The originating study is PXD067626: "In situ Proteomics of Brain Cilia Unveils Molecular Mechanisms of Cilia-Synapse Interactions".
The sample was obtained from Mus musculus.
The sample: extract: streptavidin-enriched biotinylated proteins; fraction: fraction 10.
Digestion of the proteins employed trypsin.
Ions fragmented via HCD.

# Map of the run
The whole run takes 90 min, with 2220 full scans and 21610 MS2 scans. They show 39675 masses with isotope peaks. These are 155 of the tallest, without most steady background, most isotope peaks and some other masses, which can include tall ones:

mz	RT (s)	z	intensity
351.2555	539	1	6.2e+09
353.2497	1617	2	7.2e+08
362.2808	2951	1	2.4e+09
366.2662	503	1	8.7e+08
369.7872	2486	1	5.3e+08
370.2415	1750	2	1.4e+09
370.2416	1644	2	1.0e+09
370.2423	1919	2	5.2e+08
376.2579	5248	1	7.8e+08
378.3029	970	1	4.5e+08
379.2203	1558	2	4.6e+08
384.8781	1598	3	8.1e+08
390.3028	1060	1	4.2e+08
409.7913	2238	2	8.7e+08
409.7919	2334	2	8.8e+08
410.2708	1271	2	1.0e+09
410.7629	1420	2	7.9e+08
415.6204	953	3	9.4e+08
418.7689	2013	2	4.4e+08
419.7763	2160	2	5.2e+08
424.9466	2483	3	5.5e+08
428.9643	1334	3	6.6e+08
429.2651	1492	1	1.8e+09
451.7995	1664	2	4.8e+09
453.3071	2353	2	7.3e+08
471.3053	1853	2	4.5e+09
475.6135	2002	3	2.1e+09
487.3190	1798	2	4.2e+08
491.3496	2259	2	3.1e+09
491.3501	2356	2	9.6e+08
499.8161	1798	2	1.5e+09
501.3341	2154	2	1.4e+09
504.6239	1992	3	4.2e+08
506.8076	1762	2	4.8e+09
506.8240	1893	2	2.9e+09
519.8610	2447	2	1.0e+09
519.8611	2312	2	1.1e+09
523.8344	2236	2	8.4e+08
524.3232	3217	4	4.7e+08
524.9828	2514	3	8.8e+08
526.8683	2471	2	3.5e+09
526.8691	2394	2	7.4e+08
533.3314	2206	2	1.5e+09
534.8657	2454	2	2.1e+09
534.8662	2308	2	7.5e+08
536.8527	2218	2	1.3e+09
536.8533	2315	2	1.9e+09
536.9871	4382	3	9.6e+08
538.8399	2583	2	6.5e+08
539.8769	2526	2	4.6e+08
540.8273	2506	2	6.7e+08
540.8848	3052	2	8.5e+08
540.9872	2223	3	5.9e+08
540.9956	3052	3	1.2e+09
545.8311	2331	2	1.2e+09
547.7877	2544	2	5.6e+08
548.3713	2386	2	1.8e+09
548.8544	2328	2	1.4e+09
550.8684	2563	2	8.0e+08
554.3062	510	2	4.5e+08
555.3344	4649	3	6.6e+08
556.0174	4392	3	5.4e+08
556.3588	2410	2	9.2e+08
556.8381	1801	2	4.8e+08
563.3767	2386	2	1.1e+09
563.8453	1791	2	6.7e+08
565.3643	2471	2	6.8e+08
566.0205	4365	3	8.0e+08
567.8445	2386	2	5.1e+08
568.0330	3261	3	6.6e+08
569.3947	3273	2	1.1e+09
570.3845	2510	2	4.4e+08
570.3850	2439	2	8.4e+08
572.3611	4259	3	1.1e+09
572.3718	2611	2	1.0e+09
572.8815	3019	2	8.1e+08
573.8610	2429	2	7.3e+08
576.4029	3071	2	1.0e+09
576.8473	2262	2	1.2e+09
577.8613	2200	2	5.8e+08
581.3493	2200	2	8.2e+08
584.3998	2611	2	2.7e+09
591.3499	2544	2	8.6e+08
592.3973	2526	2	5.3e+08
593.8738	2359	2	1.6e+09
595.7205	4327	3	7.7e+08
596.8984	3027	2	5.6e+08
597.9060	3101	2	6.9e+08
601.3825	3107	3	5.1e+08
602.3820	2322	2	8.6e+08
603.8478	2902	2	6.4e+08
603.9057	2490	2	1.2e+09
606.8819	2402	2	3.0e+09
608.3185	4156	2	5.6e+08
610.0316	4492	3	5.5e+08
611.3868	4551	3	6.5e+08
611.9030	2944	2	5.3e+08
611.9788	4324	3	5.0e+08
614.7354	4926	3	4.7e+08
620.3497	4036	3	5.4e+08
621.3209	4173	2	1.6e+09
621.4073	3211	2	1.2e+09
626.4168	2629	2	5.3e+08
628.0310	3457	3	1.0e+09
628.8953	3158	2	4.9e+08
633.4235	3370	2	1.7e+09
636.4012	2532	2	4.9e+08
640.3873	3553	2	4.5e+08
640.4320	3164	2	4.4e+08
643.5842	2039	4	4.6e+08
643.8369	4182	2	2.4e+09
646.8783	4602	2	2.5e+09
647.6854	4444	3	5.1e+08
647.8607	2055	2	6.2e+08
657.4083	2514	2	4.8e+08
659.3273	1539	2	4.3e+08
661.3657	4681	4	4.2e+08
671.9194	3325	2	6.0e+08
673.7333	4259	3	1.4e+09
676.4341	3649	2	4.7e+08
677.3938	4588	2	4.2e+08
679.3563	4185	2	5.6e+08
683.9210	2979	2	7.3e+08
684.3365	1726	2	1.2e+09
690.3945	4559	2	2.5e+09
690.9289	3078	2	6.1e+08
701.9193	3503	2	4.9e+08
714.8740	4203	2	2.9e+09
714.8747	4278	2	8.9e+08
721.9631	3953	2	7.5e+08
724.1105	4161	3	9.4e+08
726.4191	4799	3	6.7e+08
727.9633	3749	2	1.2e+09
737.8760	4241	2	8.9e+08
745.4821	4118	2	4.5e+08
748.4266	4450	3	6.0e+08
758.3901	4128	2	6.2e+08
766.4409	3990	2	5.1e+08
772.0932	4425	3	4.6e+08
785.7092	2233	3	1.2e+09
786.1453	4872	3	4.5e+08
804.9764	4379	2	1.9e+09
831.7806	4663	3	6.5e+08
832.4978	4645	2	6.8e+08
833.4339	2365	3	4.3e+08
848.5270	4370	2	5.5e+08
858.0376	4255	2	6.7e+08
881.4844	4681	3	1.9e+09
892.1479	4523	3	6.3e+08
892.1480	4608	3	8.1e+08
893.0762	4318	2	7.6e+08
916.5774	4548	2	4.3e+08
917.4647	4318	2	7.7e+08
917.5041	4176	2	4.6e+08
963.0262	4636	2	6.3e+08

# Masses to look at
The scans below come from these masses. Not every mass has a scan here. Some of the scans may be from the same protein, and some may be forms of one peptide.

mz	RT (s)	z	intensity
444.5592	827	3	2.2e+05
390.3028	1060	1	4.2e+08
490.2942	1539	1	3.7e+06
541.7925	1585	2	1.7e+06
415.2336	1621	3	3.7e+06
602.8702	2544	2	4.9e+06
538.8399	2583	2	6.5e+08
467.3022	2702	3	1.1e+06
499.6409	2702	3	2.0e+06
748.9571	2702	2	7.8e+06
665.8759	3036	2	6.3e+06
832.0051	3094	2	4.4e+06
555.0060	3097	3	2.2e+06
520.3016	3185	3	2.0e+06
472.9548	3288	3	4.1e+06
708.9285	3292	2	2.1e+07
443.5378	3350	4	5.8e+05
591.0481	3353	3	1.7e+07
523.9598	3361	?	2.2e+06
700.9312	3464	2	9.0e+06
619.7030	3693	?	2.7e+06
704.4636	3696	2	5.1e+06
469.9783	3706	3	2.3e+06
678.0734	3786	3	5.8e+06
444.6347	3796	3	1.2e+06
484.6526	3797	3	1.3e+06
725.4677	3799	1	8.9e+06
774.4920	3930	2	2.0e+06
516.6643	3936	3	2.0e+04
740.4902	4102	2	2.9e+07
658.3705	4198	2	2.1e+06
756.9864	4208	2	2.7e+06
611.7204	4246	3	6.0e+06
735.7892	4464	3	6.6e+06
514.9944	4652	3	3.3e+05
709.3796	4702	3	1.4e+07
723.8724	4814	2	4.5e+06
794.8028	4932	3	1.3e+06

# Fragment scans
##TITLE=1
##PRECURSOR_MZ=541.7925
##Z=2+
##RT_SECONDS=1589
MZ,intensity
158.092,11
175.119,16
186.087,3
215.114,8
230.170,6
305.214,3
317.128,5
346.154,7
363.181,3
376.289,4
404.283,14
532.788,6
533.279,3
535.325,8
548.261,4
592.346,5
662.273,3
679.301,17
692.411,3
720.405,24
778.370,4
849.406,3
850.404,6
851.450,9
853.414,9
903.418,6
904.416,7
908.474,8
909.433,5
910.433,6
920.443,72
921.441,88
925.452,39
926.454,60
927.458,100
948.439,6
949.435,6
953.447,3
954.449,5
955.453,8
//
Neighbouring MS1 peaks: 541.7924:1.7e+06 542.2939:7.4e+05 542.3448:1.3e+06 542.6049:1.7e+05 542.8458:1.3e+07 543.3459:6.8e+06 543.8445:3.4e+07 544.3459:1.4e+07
Peptide call: [+304.2071]-VMGQMGR
Probability correct: 0.99
Next best: -
From: Glypican-5 (Gpc5, Q8CAL5)
Explained peaks:
158.092  y1-NH3
175.119  y1
215.114  y2-NH3
305.214  cleaved tag
317.128  int MGQ
346.154  y3-NH3
363.181  y3
376.289  a1
404.283  b1
532.788  precursor-H2O²⁺
533.279  precursor-NH3²⁺
535.325  b2
548.261  y5
592.346  b3
662.273  y6-NH3
679.301  y6
692.411  a4
720.405  b4
851.450  b5
908.474  b6

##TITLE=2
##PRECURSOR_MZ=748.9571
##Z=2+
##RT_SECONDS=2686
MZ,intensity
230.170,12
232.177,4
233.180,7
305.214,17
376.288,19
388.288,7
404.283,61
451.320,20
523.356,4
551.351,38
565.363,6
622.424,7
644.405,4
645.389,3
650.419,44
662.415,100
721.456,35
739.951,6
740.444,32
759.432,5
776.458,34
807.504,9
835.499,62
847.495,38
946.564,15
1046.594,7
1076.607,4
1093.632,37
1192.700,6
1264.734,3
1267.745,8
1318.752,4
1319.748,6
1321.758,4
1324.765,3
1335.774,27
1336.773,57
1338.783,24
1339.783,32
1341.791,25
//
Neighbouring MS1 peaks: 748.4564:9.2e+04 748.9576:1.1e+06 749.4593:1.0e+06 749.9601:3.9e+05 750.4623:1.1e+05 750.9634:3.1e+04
Peptide call: [+304.2071]-VFVANPNK[+304.2071]
Probability correct: 0.99
Next best: -
From: Calcium-binding protein 39 (Cab39, Q06138)
Explained peaks:
305.214  cleaved tag
376.288  a1
404.283  b1
451.320  y1
523.356  a2
551.351  b2
565.363  y2
622.424  a3
644.405  y3-H2O
645.389  y3-NH3
650.419  b3
662.415  y3
721.456  b4
739.951  precursor-H2O²⁺
740.444  precursor-NH3²⁺
759.432  y4-NH3
776.458  y4
807.504  a5
835.499  b5
847.495  y5
946.564  y6
1046.594  b7
1076.607  y7-NH3
1093.632  y7

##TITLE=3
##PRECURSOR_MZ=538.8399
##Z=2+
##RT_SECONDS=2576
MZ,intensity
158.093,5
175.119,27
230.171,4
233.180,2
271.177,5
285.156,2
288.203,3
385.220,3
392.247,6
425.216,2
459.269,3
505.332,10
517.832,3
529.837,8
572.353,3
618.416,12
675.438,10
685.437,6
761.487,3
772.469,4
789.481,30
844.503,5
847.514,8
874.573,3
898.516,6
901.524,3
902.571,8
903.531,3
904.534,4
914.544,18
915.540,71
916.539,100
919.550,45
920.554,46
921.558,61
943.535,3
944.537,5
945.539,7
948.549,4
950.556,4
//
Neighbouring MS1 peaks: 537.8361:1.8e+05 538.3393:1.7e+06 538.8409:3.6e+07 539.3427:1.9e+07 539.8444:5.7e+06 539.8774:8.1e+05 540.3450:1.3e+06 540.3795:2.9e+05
Peptide call: [+304.2071]-SLLGNIR
Probability correct: 0.99
Next best: -
From: ATP synthase F(1) complex subunit alpha, mitochondrial (Atp5f1a, Q03265)
Explained peaks:
158.093  y1-NH3
175.119  y1
271.177  y2-NH3
285.156  int LGN
288.203  y2
385.220  y3-NH3
392.247  b1
459.269  y4
505.332  b2
529.837  precursor-H2O²⁺
572.353  y5
618.416  b3
675.438  b4
685.437  y6
761.487  a5
789.481  b5
874.573  a6
902.571  b6

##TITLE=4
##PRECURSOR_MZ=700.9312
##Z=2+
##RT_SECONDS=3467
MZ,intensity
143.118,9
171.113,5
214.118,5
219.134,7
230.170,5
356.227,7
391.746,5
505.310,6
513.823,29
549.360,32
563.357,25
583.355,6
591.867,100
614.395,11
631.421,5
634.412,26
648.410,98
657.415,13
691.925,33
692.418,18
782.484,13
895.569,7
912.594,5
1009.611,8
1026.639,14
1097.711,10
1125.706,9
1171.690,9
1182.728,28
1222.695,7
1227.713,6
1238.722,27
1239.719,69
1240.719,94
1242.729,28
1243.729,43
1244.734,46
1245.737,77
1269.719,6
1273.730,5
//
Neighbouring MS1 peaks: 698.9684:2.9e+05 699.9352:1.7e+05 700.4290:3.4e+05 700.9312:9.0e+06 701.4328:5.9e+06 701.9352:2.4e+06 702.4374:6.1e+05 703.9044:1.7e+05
Peptide call: [+304.2071]-GIRPAINVGLS
Probability correct: 0.99
Next best: -
From: ATP synthase F(1) complex subunit alpha, mitochondrial (Atp5f1a, Q03265)
Explained peaks:
143.118  int GL-CO
171.113  int GL
214.118  int NV
219.134  y2
391.746  b5-NH3²⁺
505.310  b7-NH3²⁺
513.823  b7²⁺
563.357  b8²⁺
583.355  b9-NH3²⁺
591.867  b9²⁺
614.395  b3-NH3
631.421  b3
648.410  b10²⁺
691.925  precursor-H2O²⁺
692.418  precursor-NH3²⁺
782.484  b5-NH3
895.569  b6-NH3
912.594  b6
1009.611  b7-NH3
1026.639  b7
1097.711  a8
1125.706  b8
1182.728  b9

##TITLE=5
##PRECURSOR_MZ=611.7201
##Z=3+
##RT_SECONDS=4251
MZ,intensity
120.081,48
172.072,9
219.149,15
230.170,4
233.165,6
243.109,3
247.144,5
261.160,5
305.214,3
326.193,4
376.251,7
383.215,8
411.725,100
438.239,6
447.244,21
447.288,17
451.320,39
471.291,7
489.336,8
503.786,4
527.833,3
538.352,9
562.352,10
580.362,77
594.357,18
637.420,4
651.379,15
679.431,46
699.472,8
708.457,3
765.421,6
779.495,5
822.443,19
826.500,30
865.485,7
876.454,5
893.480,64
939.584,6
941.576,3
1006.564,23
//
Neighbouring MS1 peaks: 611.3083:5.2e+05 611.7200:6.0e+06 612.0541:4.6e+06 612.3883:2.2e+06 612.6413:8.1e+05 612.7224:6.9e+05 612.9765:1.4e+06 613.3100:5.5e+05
Peptide call: [+304.2071]-ALPINQIAAVSK[+304.2071]
Probability correct: 0.90
Next best: -
From: Trifunctional enzyme subunit alpha, mitochondrial (Hadha, Q8BMS1)
Explained peaks:
305.214  cleaved tag
376.251  b1
451.320  y1
489.336  b2
538.352  y2
637.420  y3
699.472  b4
708.457  y4
779.495  y5
941.576  b6

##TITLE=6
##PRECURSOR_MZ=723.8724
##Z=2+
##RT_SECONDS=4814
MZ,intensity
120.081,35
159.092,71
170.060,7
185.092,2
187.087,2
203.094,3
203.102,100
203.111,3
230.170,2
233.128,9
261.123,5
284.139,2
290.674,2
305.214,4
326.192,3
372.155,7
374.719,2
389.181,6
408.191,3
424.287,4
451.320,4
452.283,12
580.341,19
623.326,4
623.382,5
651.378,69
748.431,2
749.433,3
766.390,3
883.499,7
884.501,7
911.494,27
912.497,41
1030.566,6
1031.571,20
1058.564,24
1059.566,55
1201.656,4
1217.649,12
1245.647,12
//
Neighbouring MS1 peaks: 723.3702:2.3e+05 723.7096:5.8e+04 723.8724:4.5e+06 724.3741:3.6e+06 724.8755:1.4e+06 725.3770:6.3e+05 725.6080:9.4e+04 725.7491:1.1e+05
Peptide call: [+304.2071]-FQAPYFWPS
Probability correct: 0.99
Next best: -
From: Regulator of G-protein signaling 6 (Rgs6, Q9Z2H2)
Explained peaks:
120.081  immonium F
159.092  immonium W
185.092  y2-H2O
203.102  y2
233.128  int PY-CO
261.123  int PY
284.139  int WP
305.214  cleaved tag
389.181  y3
408.191  int PYF
424.287  a1
452.283  b1
580.341  b2
623.382  a3
651.378  b3
748.431  b4
883.499  a5
884.501  a5 isotope
911.494  b5
1030.566  a6
1058.564  b6

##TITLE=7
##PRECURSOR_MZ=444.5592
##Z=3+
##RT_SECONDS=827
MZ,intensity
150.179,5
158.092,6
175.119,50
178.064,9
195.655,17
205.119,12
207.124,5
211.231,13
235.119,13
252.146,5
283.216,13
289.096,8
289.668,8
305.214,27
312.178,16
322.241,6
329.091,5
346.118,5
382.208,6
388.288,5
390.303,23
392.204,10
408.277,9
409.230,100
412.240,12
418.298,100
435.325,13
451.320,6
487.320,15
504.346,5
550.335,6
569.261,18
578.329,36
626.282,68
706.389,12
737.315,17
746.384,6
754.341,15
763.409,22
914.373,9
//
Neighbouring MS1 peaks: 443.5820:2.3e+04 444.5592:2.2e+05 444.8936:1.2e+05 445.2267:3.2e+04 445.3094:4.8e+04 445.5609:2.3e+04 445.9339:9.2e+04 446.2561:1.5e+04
Peptide call: [+304.2071]-IC[+57.0215]QGC[+57.0215]PHR
Probability correct: 0.99
Next best: -
From: Ubiquitin carboxyl-terminal hydrolase 9X (Usp9x, P70398) (or a close relative)
Explained peaks:
158.092  y1-NH3
175.119  y1
205.119  y3²⁺
207.124  int PH-CO
235.119  int PH
289.096  int C[+57.0215]Q
305.214  cleaved tag
312.178  y2
346.118  int C[+57.0215]QG
390.303  a1
392.204  y3-NH3
409.230  y3
418.298  b1
550.335  a2
569.261  y4
578.329  b2
626.282  y5
706.389  b3
737.315  y6-NH3
746.384  b4-NH3
754.341  y6
763.409  b4
914.373  y7

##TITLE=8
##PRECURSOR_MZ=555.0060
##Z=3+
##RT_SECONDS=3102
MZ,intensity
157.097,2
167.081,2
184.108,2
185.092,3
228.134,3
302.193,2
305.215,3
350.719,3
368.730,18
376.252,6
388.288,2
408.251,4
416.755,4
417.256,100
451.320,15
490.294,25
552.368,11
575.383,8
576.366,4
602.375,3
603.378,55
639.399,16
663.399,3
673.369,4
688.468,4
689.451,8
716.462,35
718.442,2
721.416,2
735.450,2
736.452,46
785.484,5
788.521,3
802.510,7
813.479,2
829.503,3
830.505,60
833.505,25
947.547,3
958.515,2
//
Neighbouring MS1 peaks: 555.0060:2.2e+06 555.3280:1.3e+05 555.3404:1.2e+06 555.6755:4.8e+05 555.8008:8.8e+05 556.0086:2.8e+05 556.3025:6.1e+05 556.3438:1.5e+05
Peptide call: [+304.2071]-ANLLNPPSTK[+304.2071]
Probability correct: 0.99
Next best: -
From: Protein VAC14 homolog (Vac14, Q80WQ2)
Explained peaks:
157.097  int PS-CO
167.081  int PS-H2O
185.092  int PS
228.134  int NL
305.215  cleaved tag
368.730  y4²⁺
376.252  b1
408.251  y5-H2O²⁺
417.256  y5²⁺
451.320  y1
490.294  b2
552.368  y2
575.383  a3
603.378  b3
639.399  y3
688.468  a4
716.462  b4
718.442  y4-H2O
736.452  y4
802.510  a5
813.479  b5-NH3
830.505  b5
833.505  y5
947.547  y6

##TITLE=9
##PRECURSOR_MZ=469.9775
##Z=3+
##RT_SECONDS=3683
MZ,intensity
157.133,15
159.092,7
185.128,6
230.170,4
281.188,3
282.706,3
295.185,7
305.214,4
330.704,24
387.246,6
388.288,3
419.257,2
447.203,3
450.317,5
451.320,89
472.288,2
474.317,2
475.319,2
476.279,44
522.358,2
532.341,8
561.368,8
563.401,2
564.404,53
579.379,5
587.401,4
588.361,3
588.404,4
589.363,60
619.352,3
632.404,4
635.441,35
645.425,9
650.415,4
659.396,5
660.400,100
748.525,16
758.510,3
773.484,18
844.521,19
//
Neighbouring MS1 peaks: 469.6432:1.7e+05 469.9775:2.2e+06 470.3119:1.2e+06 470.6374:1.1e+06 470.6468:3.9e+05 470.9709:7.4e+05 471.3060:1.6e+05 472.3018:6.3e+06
Peptide call: [+304.2071]-GNIALAIK[+304.2071]
Probability correct: 0.99
Next best: -
From: Hydroxysteroid dehydrogenase-like protein 2 (Hsdl2, Q2TPA8)
Explained peaks:
157.133  int IA-CO
185.128  int IA
282.706  y2²⁺
305.214  cleaved tag
451.320  y1
476.279  b2
561.368  a3
564.404  y2
589.363  b3
632.404  a4
635.441  y3
660.400  b4
748.525  y4
773.484  b5
844.521  b6

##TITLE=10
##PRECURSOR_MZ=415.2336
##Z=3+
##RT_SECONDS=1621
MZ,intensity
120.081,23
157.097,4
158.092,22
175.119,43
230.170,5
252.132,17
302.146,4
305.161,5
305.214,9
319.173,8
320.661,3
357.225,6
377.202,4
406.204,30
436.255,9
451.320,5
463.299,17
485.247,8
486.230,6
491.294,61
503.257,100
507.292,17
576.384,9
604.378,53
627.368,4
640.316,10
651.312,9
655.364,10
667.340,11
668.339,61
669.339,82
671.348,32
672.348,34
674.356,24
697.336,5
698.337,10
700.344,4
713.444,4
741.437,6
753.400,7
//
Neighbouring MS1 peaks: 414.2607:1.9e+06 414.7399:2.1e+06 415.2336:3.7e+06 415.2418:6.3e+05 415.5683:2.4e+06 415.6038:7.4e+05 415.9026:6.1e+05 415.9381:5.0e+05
Peptide call: [+304.2071]-WIHPSSGR
Probability correct: 0.99
Next best: -
From: Adenylate kinase 4, mitochondrial (Ak4, Q9WUR9)
Explained peaks:
158.092  y1-NH3
175.119  y1
252.132  y5²⁺
302.146  y3-NH3
305.214  cleaved tag
319.173  y3
320.661  y6²⁺
377.202  y7²⁺
406.204  y4
463.299  a1
485.247  y5-H2O
486.230  y5-NH3
491.294  b1
503.257  y5
576.384  a2
604.378  b2
640.316  y6
713.444  a3
741.437  b3
753.400  y7

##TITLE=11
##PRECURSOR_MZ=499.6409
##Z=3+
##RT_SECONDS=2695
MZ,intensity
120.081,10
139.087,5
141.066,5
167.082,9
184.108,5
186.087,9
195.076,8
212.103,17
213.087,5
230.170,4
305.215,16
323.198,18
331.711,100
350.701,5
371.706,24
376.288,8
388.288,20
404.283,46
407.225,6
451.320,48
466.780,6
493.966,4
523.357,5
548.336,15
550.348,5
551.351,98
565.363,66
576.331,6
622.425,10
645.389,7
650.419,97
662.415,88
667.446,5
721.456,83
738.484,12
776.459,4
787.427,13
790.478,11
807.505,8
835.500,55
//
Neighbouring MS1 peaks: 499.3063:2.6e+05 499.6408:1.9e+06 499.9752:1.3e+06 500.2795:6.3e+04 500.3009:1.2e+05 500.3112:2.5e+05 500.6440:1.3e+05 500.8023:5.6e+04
Same neutral mass as scan 2, in a different charge state and at about the same time. Recurring here: that scan's b2, b3, b4, b5, y1, y2, y3 and y4.
Peptide call: [+304.2071]-VFVANPNK[+304.2071]
Probability correct: 0.99
Next best: -
From: Calcium-binding protein 39 (Cab39, Q06138)
Explained peaks:
120.081  immonium F
184.108  int NP-CO
186.087  int AN
212.103  int NP
305.215  cleaved tag
323.198  y3-NH3²⁺
331.711  y3²⁺
376.288  a1
404.283  b1
451.320  y1
493.966  precursor-NH3³⁺
523.357  a2
548.336  y2-NH3
551.351  b2
565.363  y2
622.425  a3
645.389  y3-NH3
650.419  b3
662.415  y3
721.456  b4
776.459  y4
807.505  a5
835.500  b5

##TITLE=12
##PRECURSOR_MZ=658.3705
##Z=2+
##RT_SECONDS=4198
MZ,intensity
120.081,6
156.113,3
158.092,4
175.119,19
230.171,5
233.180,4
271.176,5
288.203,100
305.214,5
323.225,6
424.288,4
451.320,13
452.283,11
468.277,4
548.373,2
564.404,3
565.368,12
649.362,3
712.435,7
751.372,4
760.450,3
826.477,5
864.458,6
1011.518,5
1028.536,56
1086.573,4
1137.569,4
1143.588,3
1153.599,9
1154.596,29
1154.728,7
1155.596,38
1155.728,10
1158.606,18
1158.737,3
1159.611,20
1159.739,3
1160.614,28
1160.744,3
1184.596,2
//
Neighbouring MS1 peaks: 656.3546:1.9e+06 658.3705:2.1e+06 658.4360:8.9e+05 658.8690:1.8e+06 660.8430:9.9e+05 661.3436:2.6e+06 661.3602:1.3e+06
Peptide call: [+304.2071]-FLFNSDLR
Probability correct: 0.99
Next best: -
From: Very low-density lipoprotein receptor (Vldlr, P98156)
Explained peaks:
120.081  immonium F
158.092  y1-NH3
175.119  y1
271.176  y2-NH3
288.203  y2
305.214  cleaved tag
424.288  a1
452.283  b1
565.368  b2
649.362  precursor-H2O²⁺
712.435  b3
751.372  y6
826.477  b4
864.458  y7
1011.518  b6-NH3
1028.536  b6

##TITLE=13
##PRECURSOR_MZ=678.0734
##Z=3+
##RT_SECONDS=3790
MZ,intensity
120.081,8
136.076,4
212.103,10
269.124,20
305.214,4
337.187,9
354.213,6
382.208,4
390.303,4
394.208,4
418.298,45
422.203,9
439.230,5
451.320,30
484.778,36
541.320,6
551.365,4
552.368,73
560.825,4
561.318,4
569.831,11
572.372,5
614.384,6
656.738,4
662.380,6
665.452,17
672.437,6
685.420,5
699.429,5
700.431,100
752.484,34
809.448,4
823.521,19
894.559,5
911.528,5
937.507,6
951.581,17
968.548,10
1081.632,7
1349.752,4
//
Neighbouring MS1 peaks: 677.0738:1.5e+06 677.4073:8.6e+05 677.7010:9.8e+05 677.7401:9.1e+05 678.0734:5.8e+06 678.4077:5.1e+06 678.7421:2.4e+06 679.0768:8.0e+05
Peptide call: [+304.2071]-LPGQPNGLGAASITK[+304.2071]
Probability correct: 0.99
Next best: -
From: F-box/LRR-repeat protein 16 (Fbxl16, A2RT62)
Explained peaks:
212.103  int PN
269.124  int PNG
305.214  cleaved tag
382.208  int PNGL
390.303  a1
418.298  b1
439.230  int PNGLG
451.320  y1
552.368  y2
572.372  b3
665.452  y3
672.437  a4
700.431  b4
752.484  y4
823.521  y5
894.559  y6
911.528  b6
951.581  y7
968.548  b7
1081.632  b8
1349.752  b12-H2O
Probable second peptide in the scan: [+304.2071]-GVNSFQVYM[+15.9949]AYK[+304.2071] [z=3] - y2 614.384, b4 662.380, y3 685.420, b5 809.448, b6 937.507

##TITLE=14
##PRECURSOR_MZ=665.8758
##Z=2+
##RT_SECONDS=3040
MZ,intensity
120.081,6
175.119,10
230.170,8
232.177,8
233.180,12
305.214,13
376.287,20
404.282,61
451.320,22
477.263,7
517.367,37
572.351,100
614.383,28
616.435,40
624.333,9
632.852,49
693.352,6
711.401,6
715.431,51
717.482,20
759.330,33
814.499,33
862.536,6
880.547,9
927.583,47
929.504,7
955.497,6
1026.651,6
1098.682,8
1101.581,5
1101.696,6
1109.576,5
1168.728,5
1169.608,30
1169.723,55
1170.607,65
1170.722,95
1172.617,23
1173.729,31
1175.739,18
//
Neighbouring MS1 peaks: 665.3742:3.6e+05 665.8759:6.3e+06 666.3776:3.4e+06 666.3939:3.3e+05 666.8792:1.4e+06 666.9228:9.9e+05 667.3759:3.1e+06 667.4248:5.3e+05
Peptide call: [+304.2071]-AATYFALNR
Probability correct: 0.70
Next best: -
From: Ribosomal protein S6 kinase alpha-2 (Rps6ka2, Q9WUT3), if the peptide is right
Explained peaks:
120.081  immonium F
175.119  y1
305.214  cleaved tag
711.401  b4
929.504  b6
955.497  y8

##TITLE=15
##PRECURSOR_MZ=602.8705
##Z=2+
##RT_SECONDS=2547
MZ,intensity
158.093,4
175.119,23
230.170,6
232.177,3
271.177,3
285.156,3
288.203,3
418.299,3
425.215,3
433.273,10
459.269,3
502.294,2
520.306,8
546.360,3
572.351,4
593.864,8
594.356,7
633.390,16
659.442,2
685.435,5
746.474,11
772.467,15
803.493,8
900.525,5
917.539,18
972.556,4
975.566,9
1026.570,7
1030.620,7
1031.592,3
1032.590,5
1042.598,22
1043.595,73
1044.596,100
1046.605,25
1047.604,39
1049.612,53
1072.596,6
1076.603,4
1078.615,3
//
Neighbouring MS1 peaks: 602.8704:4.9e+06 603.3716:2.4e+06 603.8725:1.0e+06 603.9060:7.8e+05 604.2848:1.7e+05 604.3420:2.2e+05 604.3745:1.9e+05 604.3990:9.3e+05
Compared with scan 3, this peptide measures about 128.06 Da heavier. Shared peaks include scan 3's y1, y2, y4, y5 and y6. Shifted by that mass: that scan's b1 to 520.306 (b2 here), b2 to 633.390 (b3 here), b3 to 746.474 (b4 here), b4 to 803.493 (b5 here), b5 to 917.539 (b6 here).
Peptide call: [+304.2071]-QSLLGNIR
Probability correct: 0.99
Next best: -
From: ATP synthase F(1) complex subunit alpha, mitochondrial (Atp5f1a, Q03265)
Explained peaks:
158.093  y1-NH3
175.119  y1
271.177  y2-NH3
285.156  int LGN
288.203  y2
433.273  b1
459.269  y4
502.294  b2-H2O
520.306  b2
572.351  y5
593.864  precursor-H2O²⁺
594.356  precursor-NH3²⁺
633.390  b3
685.435  y6
746.474  b4
772.467  y7
803.493  b5
917.539  b6
1030.620  b7

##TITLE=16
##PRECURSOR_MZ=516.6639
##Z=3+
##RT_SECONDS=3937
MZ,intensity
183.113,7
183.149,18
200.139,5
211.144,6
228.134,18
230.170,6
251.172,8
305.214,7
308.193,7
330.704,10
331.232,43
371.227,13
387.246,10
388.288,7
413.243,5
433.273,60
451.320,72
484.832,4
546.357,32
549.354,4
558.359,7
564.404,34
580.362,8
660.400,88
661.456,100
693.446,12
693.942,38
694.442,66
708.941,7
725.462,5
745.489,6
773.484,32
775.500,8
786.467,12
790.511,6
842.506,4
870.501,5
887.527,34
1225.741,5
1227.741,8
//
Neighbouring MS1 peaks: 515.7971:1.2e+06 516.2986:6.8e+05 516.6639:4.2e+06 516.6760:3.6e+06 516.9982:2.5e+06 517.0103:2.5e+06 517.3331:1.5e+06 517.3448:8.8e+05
Peptide call: [+304.2071]-QINLNPLK[+304.2071]
Probability correct: 0.99
Next best: -
From: Synaptophysin-like protein 1 (Sypl1, O09117)
Explained peaks:
183.149  int PL-CO
200.139  int IN-CO
211.144  int PL
228.134  int IN
305.214  cleaved tag
331.232  y3²⁺
433.273  b1
451.320  y1
546.357  b2
558.359  y7²⁺
564.404  y2
660.400  b3
661.456  y3
745.489  a4
773.484  b4
775.500  y4
870.501  b5-NH3
887.527  b5

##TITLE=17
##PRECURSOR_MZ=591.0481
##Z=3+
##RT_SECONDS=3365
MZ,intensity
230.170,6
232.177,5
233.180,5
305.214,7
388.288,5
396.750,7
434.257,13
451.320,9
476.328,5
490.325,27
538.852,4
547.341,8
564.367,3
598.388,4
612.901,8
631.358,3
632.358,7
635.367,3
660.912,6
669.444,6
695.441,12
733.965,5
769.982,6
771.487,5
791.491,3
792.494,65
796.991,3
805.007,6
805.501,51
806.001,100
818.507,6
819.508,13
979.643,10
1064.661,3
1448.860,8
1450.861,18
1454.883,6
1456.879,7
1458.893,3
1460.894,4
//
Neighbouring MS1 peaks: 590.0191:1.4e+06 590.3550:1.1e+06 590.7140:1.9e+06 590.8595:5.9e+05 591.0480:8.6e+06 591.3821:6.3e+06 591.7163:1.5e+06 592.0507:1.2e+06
Peptide call: [+304.2071]-EIK[+304.2071]PPFK[+304.2071]
Probability correct: 0.99
Next best: -
From: Ribosomal protein S6 kinase alpha-2 (Rps6ka2, Q9WUT3) (or a close relative)
Explained peaks:
305.214  cleaved tag
396.750  y4²⁺
434.257  b1
451.320  y1
490.325  b3²⁺
538.852  b4²⁺
547.341  b2
598.388  y2
612.901  y5²⁺
660.912  b6²⁺
669.444  y6²⁺
695.441  y3
792.494  y4
979.643  b3

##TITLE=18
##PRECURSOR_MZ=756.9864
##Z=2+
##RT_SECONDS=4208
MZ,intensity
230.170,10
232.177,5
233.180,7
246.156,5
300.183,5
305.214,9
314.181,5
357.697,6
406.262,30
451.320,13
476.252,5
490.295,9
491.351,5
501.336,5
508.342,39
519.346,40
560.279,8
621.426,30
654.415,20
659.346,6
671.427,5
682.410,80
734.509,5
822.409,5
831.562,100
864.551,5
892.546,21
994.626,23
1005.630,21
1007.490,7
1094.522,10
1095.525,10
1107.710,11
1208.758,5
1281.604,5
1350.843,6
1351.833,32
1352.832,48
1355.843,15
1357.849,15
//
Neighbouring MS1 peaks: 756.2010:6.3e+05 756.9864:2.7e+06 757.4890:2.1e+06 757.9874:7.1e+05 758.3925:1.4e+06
Peptide call: [+304.2071]-TLYPIIGK[+304.2071]
Probability correct: 0.99
Next best: -
From: ATP-binding cassette sub-family D member 2 (Abcd2, Q61285)
Explained peaks:
305.214  cleaved tag
406.262  b1
451.320  y1
491.351  a2
501.336  b2-H2O
508.342  y2
519.346  b2
621.426  y3
654.415  a3
682.410  b3
734.509  y4
831.562  y5
864.551  a5
892.546  b5
994.626  y6
1005.630  b6
1107.710  y7

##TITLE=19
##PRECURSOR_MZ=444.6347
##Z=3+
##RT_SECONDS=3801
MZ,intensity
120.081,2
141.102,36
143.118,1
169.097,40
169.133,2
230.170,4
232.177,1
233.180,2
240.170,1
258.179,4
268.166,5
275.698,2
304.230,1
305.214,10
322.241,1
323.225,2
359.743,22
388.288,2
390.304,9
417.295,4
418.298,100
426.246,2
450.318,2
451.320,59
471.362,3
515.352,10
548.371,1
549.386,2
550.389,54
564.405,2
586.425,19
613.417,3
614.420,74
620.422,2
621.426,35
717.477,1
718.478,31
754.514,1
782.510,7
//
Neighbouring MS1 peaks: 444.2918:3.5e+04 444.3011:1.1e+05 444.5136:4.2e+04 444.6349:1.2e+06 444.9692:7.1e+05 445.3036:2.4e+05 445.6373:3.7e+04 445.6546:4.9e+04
Peptide call: [+304.2071]-LPVPAVK[+304.2071]
Probability correct: 0.99
Next best: -
From: Carnitine O-palmitoyltransferase 1, liver isoform (Cpt1a, P97742)
Explained peaks:
141.102  int PA-CO
169.097  int PA
268.166  int VPA
275.698  y2²⁺
305.214  cleaved tag
359.743  y4²⁺
390.304  a1
418.298  b1
451.320  y1
515.352  b2
550.389  y2
586.425  a3
614.420  b3
621.426  y3
718.478  y4
754.514  a5
782.510  b5

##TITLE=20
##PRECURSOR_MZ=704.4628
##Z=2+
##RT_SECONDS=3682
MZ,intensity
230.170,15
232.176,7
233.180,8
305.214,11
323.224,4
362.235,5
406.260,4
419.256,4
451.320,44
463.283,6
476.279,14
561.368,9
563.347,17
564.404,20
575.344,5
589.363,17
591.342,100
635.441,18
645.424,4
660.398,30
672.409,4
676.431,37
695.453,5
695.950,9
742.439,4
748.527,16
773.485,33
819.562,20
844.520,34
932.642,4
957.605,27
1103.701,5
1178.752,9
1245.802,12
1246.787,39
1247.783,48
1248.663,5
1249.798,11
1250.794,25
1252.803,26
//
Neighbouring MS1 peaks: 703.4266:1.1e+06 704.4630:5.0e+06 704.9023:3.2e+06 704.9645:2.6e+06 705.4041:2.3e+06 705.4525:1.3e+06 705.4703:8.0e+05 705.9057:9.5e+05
Same neutral mass as scan 9, in a different charge state and at about the same time. Recurring here: scan 9's b3, b4, b5, b6, y1, y2, y3 and y4.
Peptide call: [+304.2071]-GNIALAIK[+304.2071]
Probability correct: 0.99
Next best: -
From: Hydroxysteroid dehydrogenase-like protein 2 (Hsdl2, Q2TPA8)
Explained peaks:
305.214  cleaved tag
362.235  b1
451.320  y1
476.279  b2
561.368  a3
564.404  y2
589.363  b3
635.441  y3
660.398  b4
695.453  precursor-H2O²⁺
695.950  precursor-NH3²⁺
748.527  y4
773.485  b5
819.562  y5
844.520  b6
932.642  y6
957.605  b7

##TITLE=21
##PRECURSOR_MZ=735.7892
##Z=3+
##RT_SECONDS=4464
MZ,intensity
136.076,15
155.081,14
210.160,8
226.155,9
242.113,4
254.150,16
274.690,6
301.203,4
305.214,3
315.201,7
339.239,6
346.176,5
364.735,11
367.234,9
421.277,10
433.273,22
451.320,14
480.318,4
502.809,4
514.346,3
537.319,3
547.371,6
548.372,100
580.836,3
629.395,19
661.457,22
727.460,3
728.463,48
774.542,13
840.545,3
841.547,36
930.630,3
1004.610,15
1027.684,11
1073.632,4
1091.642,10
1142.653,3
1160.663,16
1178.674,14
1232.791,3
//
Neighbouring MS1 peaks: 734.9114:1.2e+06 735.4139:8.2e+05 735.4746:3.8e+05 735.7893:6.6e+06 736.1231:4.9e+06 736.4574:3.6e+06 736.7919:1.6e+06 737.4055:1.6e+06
Peptide call: [+304.2071]-QPVVIYSSPGVILPK[+304.2071]
Probability correct: 0.99
Next best: -
From: Carnitine O-acetyltransferase (Crat, P47934)
Explained peaks:
136.076  immonium Y
155.081  int PG
242.113  int SPG
254.150  int PGV
274.690  y2²⁺
305.214  cleaved tag
367.234  int PGVI
433.273  b1
451.320  y1
480.318  int PGVIL
514.346  y7²⁺
548.372  y2
629.395  b3
661.457  y3
728.463  b4
774.542  y4
841.547  b5
930.630  y6
1004.610  b6
1027.684  y7
1073.632  b7-H2O
1091.642  b7
1160.663  b8-H2O
1178.674  b8

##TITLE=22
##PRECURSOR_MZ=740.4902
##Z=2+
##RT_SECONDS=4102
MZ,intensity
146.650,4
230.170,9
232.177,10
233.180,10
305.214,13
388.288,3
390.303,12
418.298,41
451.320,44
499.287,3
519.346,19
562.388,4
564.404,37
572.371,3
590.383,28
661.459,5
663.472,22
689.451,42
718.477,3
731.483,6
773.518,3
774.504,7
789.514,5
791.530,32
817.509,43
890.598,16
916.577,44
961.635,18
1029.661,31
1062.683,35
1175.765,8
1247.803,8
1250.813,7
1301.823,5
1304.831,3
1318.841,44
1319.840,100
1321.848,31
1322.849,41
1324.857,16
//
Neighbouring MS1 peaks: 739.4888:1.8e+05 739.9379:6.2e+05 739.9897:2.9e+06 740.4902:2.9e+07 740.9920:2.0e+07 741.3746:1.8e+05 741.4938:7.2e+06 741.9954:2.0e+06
Peptide call: [+304.2071]-LTAVQVLK[+304.2071]
Probability correct: 0.99
Next best: -
From: Ribosomal protein S6 kinase alpha-2 (Rps6ka2, Q9WUT3)
Explained peaks:
305.214  cleaved tag
390.303  a1
418.298  b1
451.320  y1
519.346  b2
562.388  a3
564.404  y2
572.371  b3-H2O
590.383  b3
661.459  a4
663.472  y3
689.451  b4
731.483  precursor-H2O²⁺
773.518  y4-H2O
774.504  y4-NH3
789.514  a5
791.530  y4
817.509  b5
890.598  y5
916.577  b6
961.635  y6
1029.661  b7
1062.683  y7

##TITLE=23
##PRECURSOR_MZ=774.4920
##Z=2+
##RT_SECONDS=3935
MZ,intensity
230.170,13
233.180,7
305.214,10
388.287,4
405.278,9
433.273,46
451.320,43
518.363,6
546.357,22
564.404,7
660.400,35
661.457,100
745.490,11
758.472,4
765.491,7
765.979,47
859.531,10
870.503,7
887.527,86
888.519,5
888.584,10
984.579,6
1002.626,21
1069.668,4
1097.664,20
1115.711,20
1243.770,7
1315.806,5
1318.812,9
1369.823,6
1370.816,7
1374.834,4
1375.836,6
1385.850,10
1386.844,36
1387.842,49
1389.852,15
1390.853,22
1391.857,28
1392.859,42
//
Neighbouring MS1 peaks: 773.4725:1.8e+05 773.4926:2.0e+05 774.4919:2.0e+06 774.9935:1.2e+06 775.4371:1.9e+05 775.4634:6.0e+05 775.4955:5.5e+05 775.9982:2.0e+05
Same neutral mass as scan 16, in a different charge state and at about the same time. Recurring here: that scan's b1, b2, b3, b5, y1, y2 and y3.
Peptide call: [+304.2071]-QINLNPLK[+304.2071]
Probability correct: 0.99
Next best: -
From: Synaptophysin-like protein 1 (Sypl1, O09117)
Explained peaks:
305.214  cleaved tag
405.278  a1
433.273  b1
451.320  y1
518.363  a2
546.357  b2
564.404  y2
660.400  b3
661.457  y3
758.472  y4-NH3
765.491  precursor-H2O²⁺
765.979  precursor-NH3²⁺
859.531  a5
870.503  b5-NH3
887.527  b5
888.584  y5
984.579  b6
1002.626  y6
1069.668  a7
1097.664  b7
1115.711  y7

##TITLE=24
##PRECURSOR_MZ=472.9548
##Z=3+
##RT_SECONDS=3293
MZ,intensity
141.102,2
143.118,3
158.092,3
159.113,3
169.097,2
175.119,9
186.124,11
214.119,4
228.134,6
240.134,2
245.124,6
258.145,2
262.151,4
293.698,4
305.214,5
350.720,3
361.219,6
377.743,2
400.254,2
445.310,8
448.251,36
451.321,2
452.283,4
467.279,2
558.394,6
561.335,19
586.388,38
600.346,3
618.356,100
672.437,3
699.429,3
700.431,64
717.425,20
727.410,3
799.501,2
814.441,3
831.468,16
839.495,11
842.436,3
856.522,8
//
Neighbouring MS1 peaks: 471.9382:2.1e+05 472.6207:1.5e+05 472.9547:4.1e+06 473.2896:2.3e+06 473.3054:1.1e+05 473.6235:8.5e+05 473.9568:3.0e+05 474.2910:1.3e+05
Peptide call: [+304.2071]-PAINVGLSVSR
Probability correct: 0.99
Next best: -
From: ATP synthase F(1) complex subunit alpha, mitochondrial (Atp5f1a, Q03265)
Explained peaks:
158.092  y1-NH3
175.119  y1
186.124  int NV-CO
214.119  int NV
228.134  int IN
240.134  int GLS-H2O
245.124  y2-NH3
258.145  int GLS
262.151  y2
305.214  cleaved tag
361.219  y3
445.310  a2
448.251  y4
467.279  precursor-NH3³⁺
558.394  a3
561.335  y5
586.388  b3
600.346  y6-H2O
618.356  y6
672.437  a4
700.431  b4
717.425  y7
799.501  b5
814.441  y8-NH3
831.468  y8
839.495  b6-NH3
856.522  b6

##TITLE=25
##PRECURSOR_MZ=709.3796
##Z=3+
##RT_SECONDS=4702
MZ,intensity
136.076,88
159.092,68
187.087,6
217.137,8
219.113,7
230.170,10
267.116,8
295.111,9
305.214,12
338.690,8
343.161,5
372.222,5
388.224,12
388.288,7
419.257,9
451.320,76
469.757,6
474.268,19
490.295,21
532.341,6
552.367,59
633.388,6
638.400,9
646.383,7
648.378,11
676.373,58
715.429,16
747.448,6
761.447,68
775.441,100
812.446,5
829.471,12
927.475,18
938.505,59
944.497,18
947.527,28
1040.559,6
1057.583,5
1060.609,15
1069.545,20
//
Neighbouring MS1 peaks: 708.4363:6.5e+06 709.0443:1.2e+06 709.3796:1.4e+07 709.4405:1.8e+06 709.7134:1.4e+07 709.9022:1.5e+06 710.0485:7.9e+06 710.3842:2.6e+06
Peptide call: [+304.2071]-NAWVYMLDNYTK[+304.2071]
Probability correct: 0.99
Next best: -
From: Methylsterol monooxygenase 1 (Msmo1, Q9CRA4)
Explained peaks:
136.076  immonium Y
159.092  immonium W
267.116  int YM-CO
295.111  int YM
305.214  cleaved tag
343.161  int LDN
419.257  b1
451.320  y1
490.295  b2
552.367  y2
648.378  a3
676.373  b3
715.429  y3
747.448  a4
775.441  b4
812.446  y4-NH3
829.471  y4
927.475  y5-NH3
938.505  b5
944.497  y5
1040.559  y6-NH3
1057.583  y6
1069.545  b6

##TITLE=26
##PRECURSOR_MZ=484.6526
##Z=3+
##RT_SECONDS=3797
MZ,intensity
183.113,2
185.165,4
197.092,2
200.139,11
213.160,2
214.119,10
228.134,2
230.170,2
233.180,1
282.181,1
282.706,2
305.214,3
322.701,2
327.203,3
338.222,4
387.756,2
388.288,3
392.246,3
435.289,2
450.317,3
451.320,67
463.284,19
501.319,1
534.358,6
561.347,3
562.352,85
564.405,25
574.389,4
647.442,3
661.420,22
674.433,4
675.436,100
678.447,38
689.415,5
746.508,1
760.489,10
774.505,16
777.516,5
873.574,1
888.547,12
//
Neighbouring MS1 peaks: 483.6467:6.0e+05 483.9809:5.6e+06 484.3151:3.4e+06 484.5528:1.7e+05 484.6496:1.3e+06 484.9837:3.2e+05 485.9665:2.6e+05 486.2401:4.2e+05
Peptide call: [+304.2071]-SAVLVNLK[+304.2071]
Probability correct: 0.99
Next best: -
From: Roundabout homolog 2 (Robo2, Q7TPD3)
Explained peaks:
185.165  int VL-CO
200.139  int NL-CO
213.160  int VL
214.119  int VN
228.134  int NL
282.706  y2²⁺
305.214  cleaved tag
327.203  int LVN
392.246  b1
435.289  a2
451.320  y1
463.284  b2
534.358  a3
562.352  b3
564.405  y2
647.442  a4
661.420  y3-NH3
675.436  b4
678.447  y3
746.508  a5
760.489  y4-NH3
774.505  b5
777.516  y4
873.574  y5-NH3
888.547  b6

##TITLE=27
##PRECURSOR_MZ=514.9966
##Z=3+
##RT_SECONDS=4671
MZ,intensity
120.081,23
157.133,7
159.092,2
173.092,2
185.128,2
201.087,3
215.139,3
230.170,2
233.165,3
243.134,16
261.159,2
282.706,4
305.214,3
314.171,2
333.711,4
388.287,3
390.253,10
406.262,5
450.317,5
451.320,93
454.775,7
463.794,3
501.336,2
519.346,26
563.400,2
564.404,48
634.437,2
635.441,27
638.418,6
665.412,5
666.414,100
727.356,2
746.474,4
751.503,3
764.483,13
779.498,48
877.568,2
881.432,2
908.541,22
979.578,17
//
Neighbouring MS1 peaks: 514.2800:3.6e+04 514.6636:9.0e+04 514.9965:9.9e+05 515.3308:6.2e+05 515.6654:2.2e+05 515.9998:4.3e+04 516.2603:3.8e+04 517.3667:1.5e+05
Peptide call: [+304.2071]-TLFLEALK[+304.2071]
Probability correct: 0.99
Next best: -
From: Protein diaphanous homolog 2 (Diaph2, O70566)
Explained peaks:
120.081  immonium F
157.133  int AL-CO
173.092  int EA-CO
185.128  int AL
201.087  int EA
215.139  int LE-CO
233.165  int LF-CO
243.134  int LE
261.159  int LF
282.706  y2²⁺
305.214  cleaved tag
314.171  int LEA
406.262  b1
451.320  y1
501.336  b2-H2O
519.346  b2
564.404  y2
635.441  y3
638.418  a3
666.414  b3
746.474  y4-H2O
751.503  a4
764.483  y4
779.498  b4
877.568  y5
908.541  b5
979.578  b6

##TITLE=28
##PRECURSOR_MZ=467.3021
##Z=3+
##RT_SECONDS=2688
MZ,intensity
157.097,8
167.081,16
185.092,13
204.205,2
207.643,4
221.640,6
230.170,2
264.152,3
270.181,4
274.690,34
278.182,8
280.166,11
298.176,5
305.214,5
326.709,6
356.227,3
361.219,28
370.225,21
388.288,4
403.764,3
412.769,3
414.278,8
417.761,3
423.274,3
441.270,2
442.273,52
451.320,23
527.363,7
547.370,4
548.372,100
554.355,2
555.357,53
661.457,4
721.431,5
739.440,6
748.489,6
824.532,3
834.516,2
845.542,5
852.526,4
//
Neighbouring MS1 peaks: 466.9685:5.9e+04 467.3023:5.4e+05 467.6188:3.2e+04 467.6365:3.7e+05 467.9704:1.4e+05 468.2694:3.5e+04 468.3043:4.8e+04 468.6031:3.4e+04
Peptide call: [+304.2071]-HLPSLPK[+304.2071]
Probability correct: 0.99
Next best: -
From: Sorting nexin-24 (Snx24, Q9CRB0)
Explained peaks:
157.097  int PS-CO
167.081  int PS-H2O
185.092  int PS
221.640  b1²⁺
274.690  y2²⁺
278.182  b2²⁺
280.166  int LPS-H2O
298.176  int LPS
305.214  cleaved tag
326.709  b3²⁺
361.219  b4-H2O²⁺
370.225  b4²⁺
414.278  a1
417.761  b5-H2O²⁺
423.274  y5²⁺
442.273  b1
451.320  y1
527.363  a2
548.372  y2
555.357  b2
661.457  y3
721.431  b4-H2O
739.440  b4
748.489  y4
824.532  a5
834.516  b5-H2O
845.542  y5
852.526  b5

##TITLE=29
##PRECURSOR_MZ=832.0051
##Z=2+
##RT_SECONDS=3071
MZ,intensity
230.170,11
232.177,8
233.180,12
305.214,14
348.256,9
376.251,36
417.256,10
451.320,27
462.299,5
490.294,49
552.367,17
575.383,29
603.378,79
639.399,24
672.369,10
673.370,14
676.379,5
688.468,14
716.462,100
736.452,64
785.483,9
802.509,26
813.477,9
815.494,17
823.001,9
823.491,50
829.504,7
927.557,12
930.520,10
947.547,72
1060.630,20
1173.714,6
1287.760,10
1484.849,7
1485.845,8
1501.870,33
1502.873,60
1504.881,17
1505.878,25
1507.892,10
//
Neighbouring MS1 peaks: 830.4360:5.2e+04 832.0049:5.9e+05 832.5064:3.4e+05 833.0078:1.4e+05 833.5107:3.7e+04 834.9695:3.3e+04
Same neutral mass as scan 8, at another charge. Shared peaks include scan 8's b3, b4, y1, y2, y3, y4, y5²⁺ and y6.
Peptide call: [+304.2071]-ANLLNPPSTK[+304.2071]
Probability correct: 0.99
Next best: -
From: Protein VAC14 homolog (Vac14, Q80WQ2)
Explained peaks:
305.214  cleaved tag
348.256  a1
376.251  b1
417.256  y5²⁺
451.320  y1
462.299  a2
490.294  b2
552.367  y2
575.383  a3
603.378  b3
639.399  y3
688.468  a4
716.462  b4
736.452  y4
813.477  b5-NH3
815.494  y5-H2O
823.001  precursor-H2O²⁺
823.491  precursor-NH3²⁺
927.557  b6
930.520  y6-NH3
947.547  y6
1060.630  y7
1173.714  y8
1287.760  y9

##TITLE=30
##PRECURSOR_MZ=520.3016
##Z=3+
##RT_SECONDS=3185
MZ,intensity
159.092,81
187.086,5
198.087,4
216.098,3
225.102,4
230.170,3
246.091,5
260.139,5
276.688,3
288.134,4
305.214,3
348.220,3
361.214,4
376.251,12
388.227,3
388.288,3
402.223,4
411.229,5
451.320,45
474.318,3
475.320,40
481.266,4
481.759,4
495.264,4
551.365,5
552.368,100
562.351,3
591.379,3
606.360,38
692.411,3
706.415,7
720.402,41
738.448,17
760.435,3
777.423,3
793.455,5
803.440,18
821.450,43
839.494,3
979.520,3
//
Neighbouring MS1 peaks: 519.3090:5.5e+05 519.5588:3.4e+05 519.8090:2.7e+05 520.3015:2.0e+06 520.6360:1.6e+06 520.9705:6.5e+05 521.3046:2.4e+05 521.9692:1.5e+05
Peptide call: [+304.2071]-AVMNTWTK[+304.2071]
Probability correct: 0.99
Next best: -
From: Puromycin-sensitive aminopeptidase (Npepps, Q11011)
Explained peaks:
159.092  immonium W
198.087  int NT-H2O
216.098  int NT
246.091  int MN
260.139  int TW-CO
276.688  y2²⁺
288.134  int TW
305.214  cleaved tag
361.214  y3-NH3²⁺
376.251  b1
451.320  y1
475.320  b2
552.368  y2
606.360  b3
692.411  a4
720.402  b4
738.448  y3
793.455  a5
803.440  b5-H2O
821.450  b5
839.494  y4

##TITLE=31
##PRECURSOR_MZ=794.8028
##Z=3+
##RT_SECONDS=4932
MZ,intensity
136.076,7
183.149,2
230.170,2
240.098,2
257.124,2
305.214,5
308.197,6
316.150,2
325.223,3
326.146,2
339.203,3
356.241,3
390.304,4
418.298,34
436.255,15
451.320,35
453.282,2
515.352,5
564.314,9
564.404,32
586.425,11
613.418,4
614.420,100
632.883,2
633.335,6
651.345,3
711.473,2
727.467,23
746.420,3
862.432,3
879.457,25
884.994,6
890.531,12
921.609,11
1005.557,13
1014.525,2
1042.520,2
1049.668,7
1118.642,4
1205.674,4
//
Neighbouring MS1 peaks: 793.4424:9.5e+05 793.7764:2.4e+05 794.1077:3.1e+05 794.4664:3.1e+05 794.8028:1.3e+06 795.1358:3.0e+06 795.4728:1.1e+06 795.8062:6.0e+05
Peptide call: [+304.2071]-LPVPPLQQSLDYYLK[+304.2071]
Probability correct: 0.99
Next best: -
From: Carnitine O-acetyltransferase (Crat, P47934)
Explained peaks:
136.076  immonium Y
257.124  int QQ
305.214  cleaved tag
308.197  int PPL
316.150  int SLD
339.203  int PLQ
390.304  a1
418.298  b1
436.255  int PPLQ
451.320  y1
515.352  b2
564.314  int PPLQQ
564.404  y2
586.425  a3
614.420  b3
651.345  int PPLQQS
711.473  b4
727.467  y3
884.994  y12²⁺
890.531  y4
921.609  b6
1005.557  y5
1049.668  b7
1118.642  y6
1205.674  y7

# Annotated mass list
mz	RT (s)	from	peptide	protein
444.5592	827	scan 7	[+304.2071]-IC[+57.0215]QGC[+57.0215]PHR	Usp9x (or a close relative)
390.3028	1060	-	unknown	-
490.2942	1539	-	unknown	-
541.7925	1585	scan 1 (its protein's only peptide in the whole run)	[+304.2071]-VMGQMGR	Gpc5 (rests on one peptide)
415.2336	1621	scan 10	[+304.2071]-WIHPSSGR	Ak4
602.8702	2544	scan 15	[+304.2071]-QSLLGNIR	Atp5f1a
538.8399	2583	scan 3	[+304.2071]-SLLGNIR	Atp5f1a
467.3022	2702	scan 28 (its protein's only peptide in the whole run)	[+304.2071]-HLPSLPK[+304.2071]	Snx24 (rests on one peptide)
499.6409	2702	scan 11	[+304.2071]-VFVANPNK[+304.2071]	Cab39
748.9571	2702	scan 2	[+304.2071]-VFVANPNK[+304.2071]	Cab39
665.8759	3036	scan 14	[+304.2071]-AATYFALNR (uncertain)	Rps6ka2, if the peptide is right
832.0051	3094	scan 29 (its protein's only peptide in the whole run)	[+304.2071]-ANLLNPPSTK[+304.2071]	Vac14 (rests on one peptide)
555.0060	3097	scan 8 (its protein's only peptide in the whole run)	[+304.2071]-ANLLNPPSTK[+304.2071]	Vac14 (rests on one peptide)
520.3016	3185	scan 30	[+304.2071]-AVMNTWTK[+304.2071]	Npepps
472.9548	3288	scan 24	[+304.2071]-PAINVGLSVSR	Atp5f1a
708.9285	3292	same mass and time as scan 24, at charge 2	[+304.2071]-PAINVGLSVSR	Atp5f1a
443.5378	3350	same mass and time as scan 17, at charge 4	[+304.2071]-EIK[+304.2071]PPFK[+304.2071]	Rps6ka2 (or a close relative)
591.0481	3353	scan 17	[+304.2071]-EIK[+304.2071]PPFK[+304.2071]	Rps6ka2 (or a close relative)
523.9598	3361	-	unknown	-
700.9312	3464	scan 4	[+304.2071]-GIRPAINVGLS	Atp5f1a
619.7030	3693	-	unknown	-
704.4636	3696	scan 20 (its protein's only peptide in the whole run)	[+304.2071]-GNIALAIK[+304.2071]	Hsdl2 (rests on one peptide)
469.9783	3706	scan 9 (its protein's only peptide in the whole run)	[+304.2071]-GNIALAIK[+304.2071]	Hsdl2 (rests on one peptide)
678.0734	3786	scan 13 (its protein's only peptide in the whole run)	[+304.2071]-LPGQPNGLGAASITK[+304.2071]	Fbxl16 (rests on one peptide)
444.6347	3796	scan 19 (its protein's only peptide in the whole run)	[+304.2071]-LPVPAVK[+304.2071]	Cpt1a (rests on one peptide)
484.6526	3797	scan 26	[+304.2071]-SAVLVNLK[+304.2071]	Robo2
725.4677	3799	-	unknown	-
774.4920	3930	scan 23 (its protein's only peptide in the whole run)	[+304.2071]-QINLNPLK[+304.2071]	Sypl1 (rests on one peptide)
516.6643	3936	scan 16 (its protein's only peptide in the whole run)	[+304.2071]-QINLNPLK[+304.2071]	Sypl1 (rests on one peptide)
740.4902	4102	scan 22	[+304.2071]-LTAVQVLK[+304.2071]	Rps6ka2
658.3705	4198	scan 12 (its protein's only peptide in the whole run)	[+304.2071]-FLFNSDLR	Vldlr (rests on one peptide)
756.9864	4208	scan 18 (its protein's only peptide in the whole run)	[+304.2071]-TLYPIIGK[+304.2071]	Abcd2 (rests on one peptide)
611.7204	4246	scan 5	[+304.2071]-ALPINQIAAVSK[+304.2071]	Hadha
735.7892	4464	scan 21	[+304.2071]-QPVVIYSSPGVILPK[+304.2071]	Crat
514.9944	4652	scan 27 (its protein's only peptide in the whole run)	[+304.2071]-TLFLEALK[+304.2071]	Diaph2 (rests on one peptide)
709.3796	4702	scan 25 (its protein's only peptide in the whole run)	[+304.2071]-NAWVYMLDNYTK[+304.2071]	Msmo1 (rests on one peptide)
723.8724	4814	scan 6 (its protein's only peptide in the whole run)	[+304.2071]-FQAPYFWPS	Rgs6 (rests on one peptide)
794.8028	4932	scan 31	[+304.2071]-LPVPPLQQSLDYYLK[+304.2071]	Crat

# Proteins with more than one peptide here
- Scans 3, 4, 15 and 24: 4 peptides of ATP synthase F(1) complex subunit alpha, mitochondrial (Atp5f1a, Q03265). These scans cover residues 403-416 and 520-527 of its 553 residues.
- Scans 17 and 22: 2 peptides of Ribosomal protein S6 kinase alpha-2 (Rps6ka2, Q9WUT3). These scans cover residues 330-336 and 661-668 of its 733 residues. 1 of the peptides could also come from a close relative. Scan 14 may belong here too.
- Scans 21 and 31: 2 peptides of Carnitine O-acetyltransferase (Crat, P47934). These scans cover residues 38-52 and 112-126 of its 626 residues.